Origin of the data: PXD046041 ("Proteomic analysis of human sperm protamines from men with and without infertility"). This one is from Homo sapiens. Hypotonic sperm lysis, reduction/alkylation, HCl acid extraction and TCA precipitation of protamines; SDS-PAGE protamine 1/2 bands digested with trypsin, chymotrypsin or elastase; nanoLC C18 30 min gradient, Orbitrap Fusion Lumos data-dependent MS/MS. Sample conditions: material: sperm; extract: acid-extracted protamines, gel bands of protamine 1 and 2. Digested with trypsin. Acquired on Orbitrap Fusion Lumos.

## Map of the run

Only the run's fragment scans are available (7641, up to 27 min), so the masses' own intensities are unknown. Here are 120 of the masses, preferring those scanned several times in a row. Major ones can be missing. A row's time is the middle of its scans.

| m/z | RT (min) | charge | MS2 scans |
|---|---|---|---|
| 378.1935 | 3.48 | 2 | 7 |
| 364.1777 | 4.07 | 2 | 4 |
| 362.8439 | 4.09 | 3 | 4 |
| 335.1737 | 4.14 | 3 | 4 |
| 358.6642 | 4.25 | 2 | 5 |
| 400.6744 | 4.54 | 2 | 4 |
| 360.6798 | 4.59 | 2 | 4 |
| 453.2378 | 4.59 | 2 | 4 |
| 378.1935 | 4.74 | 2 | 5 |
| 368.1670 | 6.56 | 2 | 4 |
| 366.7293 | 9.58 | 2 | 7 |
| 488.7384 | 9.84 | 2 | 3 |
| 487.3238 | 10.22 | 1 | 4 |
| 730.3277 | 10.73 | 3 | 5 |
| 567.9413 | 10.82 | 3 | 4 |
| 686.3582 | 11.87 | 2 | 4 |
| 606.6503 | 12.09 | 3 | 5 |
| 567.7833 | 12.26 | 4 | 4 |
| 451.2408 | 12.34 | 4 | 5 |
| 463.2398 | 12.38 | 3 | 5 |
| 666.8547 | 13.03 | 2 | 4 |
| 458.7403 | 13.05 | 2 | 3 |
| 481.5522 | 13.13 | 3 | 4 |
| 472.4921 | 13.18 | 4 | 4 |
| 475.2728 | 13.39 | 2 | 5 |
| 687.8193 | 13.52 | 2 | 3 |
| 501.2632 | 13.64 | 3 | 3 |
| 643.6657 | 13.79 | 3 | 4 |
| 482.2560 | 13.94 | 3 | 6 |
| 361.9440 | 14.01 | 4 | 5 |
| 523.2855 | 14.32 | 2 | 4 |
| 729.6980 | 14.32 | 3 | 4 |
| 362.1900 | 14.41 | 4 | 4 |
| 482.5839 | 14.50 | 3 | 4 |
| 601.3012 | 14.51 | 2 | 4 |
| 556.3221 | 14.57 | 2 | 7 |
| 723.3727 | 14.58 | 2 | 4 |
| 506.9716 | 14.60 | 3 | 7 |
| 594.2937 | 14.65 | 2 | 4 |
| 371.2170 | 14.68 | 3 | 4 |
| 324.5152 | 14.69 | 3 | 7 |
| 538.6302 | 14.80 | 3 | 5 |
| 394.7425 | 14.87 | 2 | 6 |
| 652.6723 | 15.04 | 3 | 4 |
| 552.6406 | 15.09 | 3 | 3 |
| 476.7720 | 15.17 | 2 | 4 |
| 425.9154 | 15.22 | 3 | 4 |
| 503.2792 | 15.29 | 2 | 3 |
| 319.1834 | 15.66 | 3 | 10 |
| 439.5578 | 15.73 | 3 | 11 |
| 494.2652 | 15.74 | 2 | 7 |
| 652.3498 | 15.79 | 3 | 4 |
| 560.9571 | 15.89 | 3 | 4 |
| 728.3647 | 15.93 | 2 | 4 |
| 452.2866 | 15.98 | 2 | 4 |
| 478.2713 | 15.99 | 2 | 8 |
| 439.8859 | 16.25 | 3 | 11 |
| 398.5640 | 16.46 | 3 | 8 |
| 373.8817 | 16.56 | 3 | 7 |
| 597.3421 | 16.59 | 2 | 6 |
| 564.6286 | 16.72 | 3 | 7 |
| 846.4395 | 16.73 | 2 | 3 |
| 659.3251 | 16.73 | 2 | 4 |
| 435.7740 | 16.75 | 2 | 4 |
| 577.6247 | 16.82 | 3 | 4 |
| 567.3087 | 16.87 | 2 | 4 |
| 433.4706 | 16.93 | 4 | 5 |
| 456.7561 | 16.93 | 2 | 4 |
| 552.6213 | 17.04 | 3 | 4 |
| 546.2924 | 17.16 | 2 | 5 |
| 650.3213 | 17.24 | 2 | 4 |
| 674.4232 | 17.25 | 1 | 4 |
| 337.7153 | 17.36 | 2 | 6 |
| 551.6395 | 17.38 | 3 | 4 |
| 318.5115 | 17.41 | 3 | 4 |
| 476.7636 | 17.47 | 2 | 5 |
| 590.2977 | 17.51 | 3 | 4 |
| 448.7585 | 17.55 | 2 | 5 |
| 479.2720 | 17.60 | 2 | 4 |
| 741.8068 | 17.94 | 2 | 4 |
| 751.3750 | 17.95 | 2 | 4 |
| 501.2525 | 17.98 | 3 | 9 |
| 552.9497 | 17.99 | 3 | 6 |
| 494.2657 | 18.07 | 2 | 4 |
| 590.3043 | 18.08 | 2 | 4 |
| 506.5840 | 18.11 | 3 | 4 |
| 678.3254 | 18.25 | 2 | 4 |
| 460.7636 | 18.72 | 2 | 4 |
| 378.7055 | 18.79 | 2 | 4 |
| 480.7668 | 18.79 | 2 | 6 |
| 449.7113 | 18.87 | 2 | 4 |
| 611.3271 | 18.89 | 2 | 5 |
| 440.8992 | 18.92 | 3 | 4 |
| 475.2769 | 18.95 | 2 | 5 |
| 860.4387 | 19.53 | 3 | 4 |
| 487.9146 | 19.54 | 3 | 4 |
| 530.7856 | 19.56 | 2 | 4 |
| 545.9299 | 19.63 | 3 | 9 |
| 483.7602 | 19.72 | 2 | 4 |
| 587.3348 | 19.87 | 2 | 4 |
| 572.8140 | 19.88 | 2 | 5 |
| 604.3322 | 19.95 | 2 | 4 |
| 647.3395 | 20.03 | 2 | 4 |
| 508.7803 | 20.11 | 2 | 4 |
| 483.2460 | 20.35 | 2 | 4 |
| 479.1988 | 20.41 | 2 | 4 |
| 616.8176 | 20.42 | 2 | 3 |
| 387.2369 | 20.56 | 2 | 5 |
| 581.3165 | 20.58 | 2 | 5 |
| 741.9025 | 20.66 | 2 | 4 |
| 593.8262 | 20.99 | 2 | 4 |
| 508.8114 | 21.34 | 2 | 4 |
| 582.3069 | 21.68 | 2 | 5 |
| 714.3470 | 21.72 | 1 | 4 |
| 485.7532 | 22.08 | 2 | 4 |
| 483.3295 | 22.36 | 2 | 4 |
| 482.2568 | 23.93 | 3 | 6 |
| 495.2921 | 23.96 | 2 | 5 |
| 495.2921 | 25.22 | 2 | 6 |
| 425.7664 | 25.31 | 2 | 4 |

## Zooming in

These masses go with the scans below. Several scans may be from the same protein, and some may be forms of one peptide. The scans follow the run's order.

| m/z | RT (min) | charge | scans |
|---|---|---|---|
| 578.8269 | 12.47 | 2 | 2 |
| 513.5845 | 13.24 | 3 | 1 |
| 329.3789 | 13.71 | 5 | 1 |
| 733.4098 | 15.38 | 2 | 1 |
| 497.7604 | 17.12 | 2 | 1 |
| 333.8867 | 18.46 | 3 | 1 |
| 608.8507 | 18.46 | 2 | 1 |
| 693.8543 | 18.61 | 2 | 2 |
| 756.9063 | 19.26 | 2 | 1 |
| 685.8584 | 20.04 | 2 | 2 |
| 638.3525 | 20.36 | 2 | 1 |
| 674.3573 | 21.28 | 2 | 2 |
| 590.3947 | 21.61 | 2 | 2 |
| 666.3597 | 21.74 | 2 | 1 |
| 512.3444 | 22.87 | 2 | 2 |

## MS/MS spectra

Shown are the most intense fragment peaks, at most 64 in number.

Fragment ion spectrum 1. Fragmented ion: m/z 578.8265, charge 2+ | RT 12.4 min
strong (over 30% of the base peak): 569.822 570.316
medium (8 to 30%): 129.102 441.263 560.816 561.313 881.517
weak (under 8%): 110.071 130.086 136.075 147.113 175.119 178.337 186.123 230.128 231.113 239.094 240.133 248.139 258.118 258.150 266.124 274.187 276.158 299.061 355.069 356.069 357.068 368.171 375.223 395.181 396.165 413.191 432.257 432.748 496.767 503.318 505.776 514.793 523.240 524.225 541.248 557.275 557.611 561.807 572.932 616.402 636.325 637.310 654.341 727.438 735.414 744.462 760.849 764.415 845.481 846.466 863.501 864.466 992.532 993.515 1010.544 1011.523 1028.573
Annotated peaks:
mz,ion
147.113,y1+ +K
276.158,y2+ +E
375.223,y3+ +V
503.318,y4+ +K
616.402,y5+ +I
744.462,y6+ +Q
881.517,y7+ +H
441.263,y7++
1028.573,y8+ +F
514.793,y8++
413.191,b3+ +QFH
541.248,b4+ +Q
654.341,b5+ +I
1010.544,b8+ +KVE
505.776,b8++
129.102,y1-H2O+
130.086,y1-NH3+
727.438,y6-NH3+
432.257,y7-H2O++
395.181,b3-H2O+
396.165,b3-NH3+
523.240,b4-H2O+
524.225,b4-NH3+
636.325,b5-H2O+
637.310,b5-NH3+
764.415,b6-H2O+
863.501,b7-H2O+
864.466,b7-NH3+
992.532,b8-H2O+
993.515,b8-NH3+
496.767,b8-H2O++
248.139,a2+
569.822,precursor-H2O++
570.316,precursor-NH3++
266.124,int(HQ)
110.071,immonium H
Matches:
- QFHQIKVEK	confident, 99%
Protein: Calcium-binding tyrosine phosphorylation-regulated protein (CABYR, O75952)

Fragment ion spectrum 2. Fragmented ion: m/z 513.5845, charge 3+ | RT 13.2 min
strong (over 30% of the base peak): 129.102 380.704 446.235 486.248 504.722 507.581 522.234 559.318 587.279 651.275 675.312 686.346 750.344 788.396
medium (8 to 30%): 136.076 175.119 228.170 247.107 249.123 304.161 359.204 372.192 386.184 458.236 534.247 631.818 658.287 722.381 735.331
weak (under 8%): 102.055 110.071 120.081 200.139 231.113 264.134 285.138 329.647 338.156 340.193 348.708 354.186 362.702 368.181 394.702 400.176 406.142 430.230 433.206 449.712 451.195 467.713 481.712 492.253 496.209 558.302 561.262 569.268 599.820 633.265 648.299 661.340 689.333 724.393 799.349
Annotated peaks:
mz,ion
175.119,y1+ +R
359.204,y3+ +PS
446.235,y4+ +S
559.318,y5+ +L
722.381,y6+ +Y
558.302,y9++ +KQH
631.818,y10++ +M[+15.9949]
599.820,y10-CH4SO++
406.142,b3-H2O+
799.349,b6-H2O+
400.176,b6-H2O++
481.712,b7-H2O++
102.055,a1+
249.123,a2+
492.253,precursor-CH4SO+++
507.581,precursor-H2O+++
110.071,immonium H
120.081,immonium F
136.076,immonium Y
Matches:
- EFM[+15.9949]KQHYLSPSR	confident, 99%
Protein: Epididymal secretory protein E3-beta (EDDM3B, P56851)
Probably mixed in: VKEGM[+15.9949]NIVEAM[+15.9949]ER, charge 3, m/z 513.25; its peaks: b2+ 228.170, y2+ 304.161, y3+ 451.195, y4+ 522.234, y5+ 651.275, b6+ 675.312, y6+ 750.344, b7+ 788.396

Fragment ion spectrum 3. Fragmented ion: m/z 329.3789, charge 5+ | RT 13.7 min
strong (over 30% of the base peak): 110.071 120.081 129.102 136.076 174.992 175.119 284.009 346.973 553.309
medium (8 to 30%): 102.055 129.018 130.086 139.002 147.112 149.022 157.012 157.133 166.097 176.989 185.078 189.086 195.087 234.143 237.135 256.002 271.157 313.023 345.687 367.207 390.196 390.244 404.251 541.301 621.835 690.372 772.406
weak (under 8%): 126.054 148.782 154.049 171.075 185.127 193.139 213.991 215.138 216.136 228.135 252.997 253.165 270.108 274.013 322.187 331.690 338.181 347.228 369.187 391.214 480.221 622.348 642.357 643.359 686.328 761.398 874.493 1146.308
Annotated peaks: no ion series assigned
Matches: no confident match

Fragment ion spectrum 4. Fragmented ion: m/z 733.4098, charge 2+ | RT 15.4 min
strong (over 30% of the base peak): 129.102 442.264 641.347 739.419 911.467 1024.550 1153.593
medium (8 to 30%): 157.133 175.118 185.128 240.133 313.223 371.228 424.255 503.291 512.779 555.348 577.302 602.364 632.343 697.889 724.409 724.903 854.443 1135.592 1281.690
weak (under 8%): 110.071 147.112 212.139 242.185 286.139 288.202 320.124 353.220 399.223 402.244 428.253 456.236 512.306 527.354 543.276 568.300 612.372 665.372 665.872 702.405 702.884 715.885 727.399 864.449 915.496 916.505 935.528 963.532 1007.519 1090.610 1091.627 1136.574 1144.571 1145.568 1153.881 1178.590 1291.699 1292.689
Annotated peaks:
mz,ion
175.118,y1+ +R
288.202,y2+ +L
402.244,y3+ +N
503.291,y4+ +T
602.364,y5+ +V
739.419,y6+ +H
854.443,y7+ +D
911.467,y8+ +G
456.236,y8++
1024.550,y9+ +L
512.779,y9++
1153.593,y10+ +E
577.302,y10++
1281.690,y11+ +K
641.347,y11++
697.889,y12++ +I
185.128,b2+ +AI
313.223,b3+ +K
442.264,b4+ +E
555.348,b5+ +L
612.372,b6+ +G
727.399,b7+ +D
864.449,b8+ +H
963.532,b9+ +V
1291.699,b12+ +TNL
1007.519,y9-NH3+
1135.592,y10-H2O+
1136.574,y10-NH3+
568.300,y10-H2O++
632.343,y11-H2O++
424.255,b4-H2O+
157.133,a2+
527.354,a5+
935.528,a9+
724.409,precursor-H2O++
242.185,int(IK)
286.139,int(LGD)
353.220,int(IKE-H2O)
371.228,int(IKE)
110.071,immonium H
Matches:
- AIKELGDHVTNLR	confident, 99%
Protein: Ferritin heavy chain (FTH1, P02794)

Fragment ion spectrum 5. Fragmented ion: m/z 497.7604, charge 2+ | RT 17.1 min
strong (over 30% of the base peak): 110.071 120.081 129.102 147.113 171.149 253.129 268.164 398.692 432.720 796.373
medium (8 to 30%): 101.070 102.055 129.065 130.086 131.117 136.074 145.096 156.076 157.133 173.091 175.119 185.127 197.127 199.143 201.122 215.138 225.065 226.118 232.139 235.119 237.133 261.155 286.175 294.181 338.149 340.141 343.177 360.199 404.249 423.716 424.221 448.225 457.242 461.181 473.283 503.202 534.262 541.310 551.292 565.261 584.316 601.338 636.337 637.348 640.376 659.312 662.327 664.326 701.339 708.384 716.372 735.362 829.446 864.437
Annotated peaks:
mz,ion
147.113,y1+ +K
294.181,y2+ +F
457.242,y3+ +Y
659.312,y4+ +W[+15.9949]
796.373,y5+ +H
398.692,y5++
448.225,y6++ +V
199.143,b2+ +VV
701.339,b5+ +HW[+15.9949]Y
129.102,y1-H2O+
130.086,y1-NH3+
171.149,a2+
503.202,int(HW[+15.9949]Y)
110.071,immonium H
120.081,immonium F
136.074,immonium Y
Matches:
- VVHW[+15.9949]YFK	probable, 90%
Protein: SPARC-related modular calcium-binding protein 2 (SMOC2, Q9H3U7)

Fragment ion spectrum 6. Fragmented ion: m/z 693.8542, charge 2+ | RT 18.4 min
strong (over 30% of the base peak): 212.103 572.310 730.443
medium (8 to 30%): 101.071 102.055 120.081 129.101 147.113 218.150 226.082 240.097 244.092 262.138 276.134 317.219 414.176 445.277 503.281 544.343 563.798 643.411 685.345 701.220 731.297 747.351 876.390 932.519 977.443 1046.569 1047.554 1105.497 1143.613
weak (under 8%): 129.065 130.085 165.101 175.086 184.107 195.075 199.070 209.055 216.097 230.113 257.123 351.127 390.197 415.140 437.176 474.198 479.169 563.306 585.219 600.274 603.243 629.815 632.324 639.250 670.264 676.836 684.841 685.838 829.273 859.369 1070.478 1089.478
Annotated peaks:
mz,ion
147.113,y1+ +K
218.150,y2+ +A
317.219,y3+ +V
445.277,y4+ +Q
544.343,y5+ +V
643.411,y6+ +V
730.443,y7+ +S
932.519,y8+ +W[+15.9949]
1046.569,y9+ +N
1143.613,y10+ +P
572.310,y10++
244.092,b2+ +EN
1070.478,b9+
129.101,y1-H2O+
130.085,y1-NH3+
563.306,y10-H2O++
563.798,y10-NH3++
226.082,b2-H2O+
437.176,b4-H2O+
639.250,b5-H2O+
102.055,a1+
216.097,a2+
684.841,precursor-H2O++
685.345,precursor-NH3++
184.107,int(NP-CO)
212.103,int(NP)
414.176,int(PNW[+15.9949])
600.274,int(PNW[+15.9949]SV)
101.071,immonium Q
Matches:
- ENPNW[+15.9949]SVVQVAK	probable, 90%
Protein: High mobility group protein B4 (HMGB4, Q8WW32)

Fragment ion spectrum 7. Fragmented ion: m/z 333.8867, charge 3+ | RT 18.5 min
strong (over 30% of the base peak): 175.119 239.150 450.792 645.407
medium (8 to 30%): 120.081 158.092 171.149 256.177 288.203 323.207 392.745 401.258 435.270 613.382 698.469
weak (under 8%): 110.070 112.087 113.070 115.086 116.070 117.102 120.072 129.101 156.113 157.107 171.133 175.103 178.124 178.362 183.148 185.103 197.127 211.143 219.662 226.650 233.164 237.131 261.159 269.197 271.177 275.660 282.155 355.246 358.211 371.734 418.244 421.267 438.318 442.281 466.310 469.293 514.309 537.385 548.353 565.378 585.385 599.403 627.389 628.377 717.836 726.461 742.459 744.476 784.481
Annotated peaks:
mz,ion
175.119,y1+ +R
288.203,y2+ +L
435.270,y3+ +F
548.353,y4+ +L
645.407,y5+ +P
323.207,y5++
401.258,y6++ +R
450.792,y7++ +V
355.246,b3+ +VVR
178.124,b3++
226.650,b4++ +P
565.378,b5+ +L
157.107,y1-H2O+
158.092,y1-NH3+
271.177,y2-NH3+
418.244,y3-NH3+
628.377,y5-NH3+
784.481,y6-NH3+
392.745,y6-NH3++
442.281,y7-NH3++
171.149,a2+
537.385,a5+
183.148,int(PL-CO)
211.143,int(PL)
233.164,int(LF-CO)
256.177,int(VR)
261.159,int(LF)
358.211,int(PLF)
466.310,int(VRPL)
514.309,int(RPLF)
112.087,immonium R-NH3
120.081,immonium F
Matches:
- VVRPLFLR	confident, 99%
Protein: Receptor expression-enhancing protein 6 (REEP6, Q96HR9)

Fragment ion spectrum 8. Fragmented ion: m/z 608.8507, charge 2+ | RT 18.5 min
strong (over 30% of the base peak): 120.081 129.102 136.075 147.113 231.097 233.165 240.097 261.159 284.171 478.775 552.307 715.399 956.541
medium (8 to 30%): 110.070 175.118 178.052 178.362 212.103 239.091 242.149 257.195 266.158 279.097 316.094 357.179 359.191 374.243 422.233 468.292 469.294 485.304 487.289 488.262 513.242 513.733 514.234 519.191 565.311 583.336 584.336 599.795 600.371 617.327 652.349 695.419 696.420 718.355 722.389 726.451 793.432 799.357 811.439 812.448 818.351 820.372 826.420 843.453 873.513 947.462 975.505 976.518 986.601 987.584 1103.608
Annotated peaks:
mz,ion
231.097,y2+ +PD
359.191,y3+ +K
487.289,y4+ +K
600.371,y5+ +I
715.399,y6+ +D
843.453,y7+ +Q
422.233,y7++
956.541,y8+ +L
478.775,y8++
1103.608,y9+ +F
552.307,y9++
261.159,b2+ +IF
374.243,b3+ +L
617.327,b5+ +QD
986.601,b8+ +IKK
826.420,y7-NH3+
233.165,a2+
242.149,int(LQ)
257.195,int(KK)
357.179,int(LQD)
485.304,int(DIKK)
120.081,immonium F
Matches:
- IFLQDIKKPD	confident, 99%
Protein: Ferritin heavy chain (FTH1, P02794)

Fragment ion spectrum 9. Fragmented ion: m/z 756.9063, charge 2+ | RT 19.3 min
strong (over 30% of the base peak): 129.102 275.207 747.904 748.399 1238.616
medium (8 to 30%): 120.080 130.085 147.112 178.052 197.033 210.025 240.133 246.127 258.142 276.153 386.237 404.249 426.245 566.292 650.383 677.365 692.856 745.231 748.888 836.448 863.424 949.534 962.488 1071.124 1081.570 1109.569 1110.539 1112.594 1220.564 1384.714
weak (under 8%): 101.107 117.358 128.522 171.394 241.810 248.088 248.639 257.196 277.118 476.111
Annotated peaks:
mz,ion
147.112,y1+ +K
275.207,y2+ +K
404.249,y3+ +E
650.383,y5+ +VF
836.448,y7+ +AD
949.534,y8+ +L
1112.594,y9+ +Y
1384.714,y12+ +GTN
692.856,y12++
677.365,b6+
748.399,b7+ +A
863.424,b8+ +D
962.488,b9+ +V
1109.569,b10+ +F
1238.616,b11+ +E
129.102,y1-H2O+
130.085,y1-NH3+
257.196,y2-H2O+
386.237,y3-H2O+
101.107,a1+
1081.570,a10+
747.904,precursor-H2O++
240.133,int(EK-H2O)
258.142,int(EK)
277.118,int(FE)
120.080,immonium F
Matches:
- KGTNYLADVFEKK	confident, 99%
Protein: Protein S100-A7 (S100A7, P31151)

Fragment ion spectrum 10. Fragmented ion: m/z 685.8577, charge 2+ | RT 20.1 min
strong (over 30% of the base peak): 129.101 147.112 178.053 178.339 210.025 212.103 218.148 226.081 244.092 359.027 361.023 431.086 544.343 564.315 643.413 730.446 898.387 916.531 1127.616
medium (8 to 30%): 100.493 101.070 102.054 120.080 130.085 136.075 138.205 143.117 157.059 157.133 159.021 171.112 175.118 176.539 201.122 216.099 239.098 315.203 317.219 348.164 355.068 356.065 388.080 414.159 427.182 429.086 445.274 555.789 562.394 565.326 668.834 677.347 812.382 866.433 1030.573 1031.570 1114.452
Against scan 6, this peptide measures about 15.99 Da lighter. Shared peaks include scan 6's b2+, y1+, y2+, y3+, y4+, y5+, y6+ and y7+. Moved by the same mass, divided by the ion's charge: that scan's y8+ to 916.531, y9+ to 1030.573, y10+ to 1127.616, y10++ to 564.315.
Annotated peaks:
mz,ion
147.112,y1+ +K
218.148,y2+ +A
317.219,y3+ +V
445.274,y4+ +Q
544.343,y5+ +V
643.413,y6+ +V
730.446,y7+ +S
916.531,y8+ +W
1030.573,y9+ +N
1127.616,y10+ +P
564.315,y10++
244.092,b2+ +EN
129.101,y1-H2O+
130.085,y1-NH3+
201.122,y2-NH3+
226.081,b2-H2O+
102.054,a1+
216.099,a2+
677.347,precursor-NH3++
143.117,int(VA-CO)
171.112,int(VA)
212.103,int(NP)
101.070,immonium Q
1031.570,y9+ isotope
Matches:
- ENPNWSVVQVAK	confident, 99%
Protein: High mobility group protein B4 (HMGB4, Q8WW32)

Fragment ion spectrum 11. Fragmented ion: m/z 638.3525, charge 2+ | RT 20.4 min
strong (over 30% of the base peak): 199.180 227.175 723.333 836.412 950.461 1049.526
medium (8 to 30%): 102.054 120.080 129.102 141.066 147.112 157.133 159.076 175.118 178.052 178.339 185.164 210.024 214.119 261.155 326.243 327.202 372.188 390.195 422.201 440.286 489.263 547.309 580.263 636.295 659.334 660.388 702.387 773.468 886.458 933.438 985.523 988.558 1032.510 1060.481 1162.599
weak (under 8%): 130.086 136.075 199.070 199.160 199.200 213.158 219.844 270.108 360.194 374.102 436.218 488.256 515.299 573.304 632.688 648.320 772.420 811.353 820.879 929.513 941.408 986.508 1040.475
Annotated peaks:
mz,ion
147.112,y1+ +K
261.155,y2+ +N
390.195,y3+ +E
489.263,y4+ +V
636.295,y5+ +M[+15.9949]
723.333,y6+ +S
836.412,y7+ +L
950.461,y8+ +N
1049.526,y9+ +V
1162.599,y10+ +L
227.175,b2+ +IL
326.243,b3+ +V
440.286,b4+ +N
129.102,y1-H2O+
130.086,y1-NH3+
372.188,y3-H2O+
659.334,y6-CH4SO+
772.420,y7-CH4SO+
886.458,y8-CH4SO+
933.438,y8-NH3+
985.523,y9-CH4SO+
1032.510,y9-NH3+
573.304,y10-NH3++
199.180,a2+
185.164,int(LV-CO)
213.158,int(LV)
214.119,int(VN)
327.202,int(LVN)
102.054,immonium E
Matches:
- ILVNLSM[+15.9949]VENK	confident, 99%
Protein: Kita-kyushu lung cancer antigen 1 (CT83, Q5H943)

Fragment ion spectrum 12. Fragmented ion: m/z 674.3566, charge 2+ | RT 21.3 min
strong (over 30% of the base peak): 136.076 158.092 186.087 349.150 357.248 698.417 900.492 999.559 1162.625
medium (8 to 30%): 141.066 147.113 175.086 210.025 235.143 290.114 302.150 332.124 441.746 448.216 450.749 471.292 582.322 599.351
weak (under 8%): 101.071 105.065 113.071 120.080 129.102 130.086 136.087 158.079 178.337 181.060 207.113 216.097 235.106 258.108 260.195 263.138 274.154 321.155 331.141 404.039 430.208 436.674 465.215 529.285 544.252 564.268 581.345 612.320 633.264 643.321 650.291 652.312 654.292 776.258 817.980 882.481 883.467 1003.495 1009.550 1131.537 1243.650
Annotated peaks:
mz,ion
147.113,y1+ +K
260.195,y2+ +L
357.248,y3+ +P
471.292,y4+ +N
599.351,y5+ +Q
698.417,y6+ +V
900.492,y7+ +W[+15.9949]
450.749,y7++
999.559,y8+ +V
1162.625,y9+ +Y
186.087,b2+ +NA
349.150,b3+ +Y
448.216,b4+ +V
650.291,b5+ +W[+15.9949]
129.102,y1-H2O+
130.086,y1-NH3+
582.322,y5-NH3+
883.467,y7-NH3+
331.141,b3-H2O+
332.124,b3-NH3+
430.208,b4-H2O+
633.264,b5-NH3+
158.092,a2+
321.155,a3+
207.113,int(AY-CO)
235.106,int(AY)
235.143,int(YV-CO)
263.138,int(YV)
274.154,int(VW[+15.9949]-CO)
302.150,int(VW[+15.9949])
465.215,int(YVW[+15.9949])
544.252,int(W[+15.9949]VQN)
101.071,immonium Q
136.076,immonium Y
Matches:
- NAYVW[+15.9949]VQNPLK	probable, 90%
Protein: Epididymal secretory protein E3-beta (EDDM3B, P56851)

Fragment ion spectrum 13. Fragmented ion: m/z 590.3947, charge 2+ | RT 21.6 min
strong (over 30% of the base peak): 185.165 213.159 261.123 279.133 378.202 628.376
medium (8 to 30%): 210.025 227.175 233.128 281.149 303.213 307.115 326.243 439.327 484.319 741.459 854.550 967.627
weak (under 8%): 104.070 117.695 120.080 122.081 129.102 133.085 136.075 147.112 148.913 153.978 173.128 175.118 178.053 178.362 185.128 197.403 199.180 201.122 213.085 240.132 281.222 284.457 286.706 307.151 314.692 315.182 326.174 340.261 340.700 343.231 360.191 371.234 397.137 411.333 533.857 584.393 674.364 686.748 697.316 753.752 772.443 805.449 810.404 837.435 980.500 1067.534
Annotated peaks:
mz,ion
175.118,y1+ +R
303.213,y2+ +K
628.376,y5+ +PLD
314.692,y5++
741.459,y6+ +L
371.234,y6++
854.550,y7+ +I
967.627,y8+ +L
484.319,y8++
533.857,y9++ +V
213.159,b2+ +IV
326.243,b3+ +L
439.327,b4+ +I
185.165,a2+
411.333,a4+
199.180,int(LI-CO)
227.175,int(LI)
340.261,int(LIL)
Matches:
- IVLILPLDKR	confident, 99%
Protein: Uncharacterized protein C20orf144 (C20orf144, Q9BQM9)

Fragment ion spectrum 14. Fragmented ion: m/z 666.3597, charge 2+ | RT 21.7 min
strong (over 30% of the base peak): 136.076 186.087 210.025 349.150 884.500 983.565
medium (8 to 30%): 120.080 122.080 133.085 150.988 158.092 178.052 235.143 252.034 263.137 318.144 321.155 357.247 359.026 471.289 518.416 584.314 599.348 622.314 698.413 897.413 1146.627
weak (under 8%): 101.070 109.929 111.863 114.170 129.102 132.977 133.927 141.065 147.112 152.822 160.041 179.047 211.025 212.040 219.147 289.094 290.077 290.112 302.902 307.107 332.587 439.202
Relative to scan 12, the neutral mass is about 15.99 Da lighter. Shared peaks include that scan's b2+, b3+, y1+, y3+, y4+, y5+ and y6+. Shifted by that mass: that scan's y7+ to 884.500, y8+ to 983.565, y9+ to 1146.627.
Annotated peaks:
mz,ion
147.112,y1+ +K
357.247,y3+ +PL
471.289,y4+ +N
599.348,y5+ +Q
698.413,y6+ +V
884.500,y7+ +W
983.565,y8+ +V
1146.627,y9+ +Y
186.087,b2+ +NA
349.150,b3+ +Y
129.102,y1-H2O+
158.092,a2+
321.155,a3+
235.143,int(YV-CO)
263.137,int(YV)
101.070,immonium Q
136.076,immonium Y
Matches:
- NAYVWVQNPLK	confident, 99%
Protein: Epididymal secretory protein E3-beta (EDDM3B, P56851)

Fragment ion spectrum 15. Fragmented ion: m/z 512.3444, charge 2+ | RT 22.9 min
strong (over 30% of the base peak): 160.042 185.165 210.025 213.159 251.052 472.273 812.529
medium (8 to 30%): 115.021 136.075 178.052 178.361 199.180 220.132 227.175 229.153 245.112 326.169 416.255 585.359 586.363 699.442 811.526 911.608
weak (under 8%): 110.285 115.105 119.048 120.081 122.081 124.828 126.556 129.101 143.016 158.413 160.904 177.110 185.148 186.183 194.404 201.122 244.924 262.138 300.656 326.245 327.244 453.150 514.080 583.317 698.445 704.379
Compared with scan 13, this peptide measures about 156.10 Da lighter. Shared peaks include scan 13's b2+ and b3+. Shifted by that mass: scan 13's y5+ to 472.273 (y4+ here), y6+ to 585.359 (y5+ here), y7+ to 698.445 (y6+ here), y8+ to 811.526 (y7+ here).
Annotated peaks:
mz,ion
262.138,y2+ +DK
472.273,y4+ +PL
585.359,y5+ +L
698.445,y6+ +I
811.526,y7+ +L
213.159,b2+ +IV
326.245,b3+ +L
129.101,y1-H2O+
245.112,y2-NH3+
185.165,a2+
326.169,int(PLD)
Matches:
- IVLILPLDK	confident, 99%
Protein: Uncharacterized protein C20orf144 (C20orf144, Q9BQM9)

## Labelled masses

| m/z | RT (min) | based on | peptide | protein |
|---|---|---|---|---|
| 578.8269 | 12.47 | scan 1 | QFHQIKVEK | CABYR |
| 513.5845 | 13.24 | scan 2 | EFM[+15.9949]KQHYLSPSR | EDDM3B |
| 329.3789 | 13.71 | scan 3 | no label | - |
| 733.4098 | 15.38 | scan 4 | AIKELGDHVTNLR | FTH1 |
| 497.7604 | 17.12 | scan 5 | VVHW[+15.9949]YFK | SMOC2 |
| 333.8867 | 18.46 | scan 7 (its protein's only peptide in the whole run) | VVRPLFLR | REEP6 (rests on one peptide) |
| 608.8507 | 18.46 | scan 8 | IFLQDIKKPD | FTH1 |
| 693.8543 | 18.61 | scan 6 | ENPNW[+15.9949]SVVQVAK | HMGB4 |
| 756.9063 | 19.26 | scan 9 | KGTNYLADVFEKK | S100A7 |
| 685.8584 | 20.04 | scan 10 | ENPNWSVVQVAK | HMGB4 |
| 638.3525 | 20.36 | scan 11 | ILVNLSM[+15.9949]VENK | CT83 |
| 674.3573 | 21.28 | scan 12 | NAYVW[+15.9949]VQNPLK | EDDM3B |
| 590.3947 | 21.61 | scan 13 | IVLILPLDKR | C20orf144 |
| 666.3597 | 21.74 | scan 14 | NAYVWVQNPLK | EDDM3B |
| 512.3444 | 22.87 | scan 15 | IVLILPLDK | C20orf144 |

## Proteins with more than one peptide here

- Scans 2, 12 and 14: 2 peptides of Epididymal secretory protein E3-beta (EDDM3B, P56851). These scans cover residues 32-43 and 91-101 of its 147 residues.
- Scans 4 and 8: 2 peptides of Ferritin heavy chain (FTH1, P02794). These scans cover residues 81-90 and 145-157 of its 183 residues.
- Scans 13 and 15: 2 peptides of Uncharacterized protein C20orf144 (C20orf144, Q9BQM9). These scans cover residues 45-54 of its 153 residues.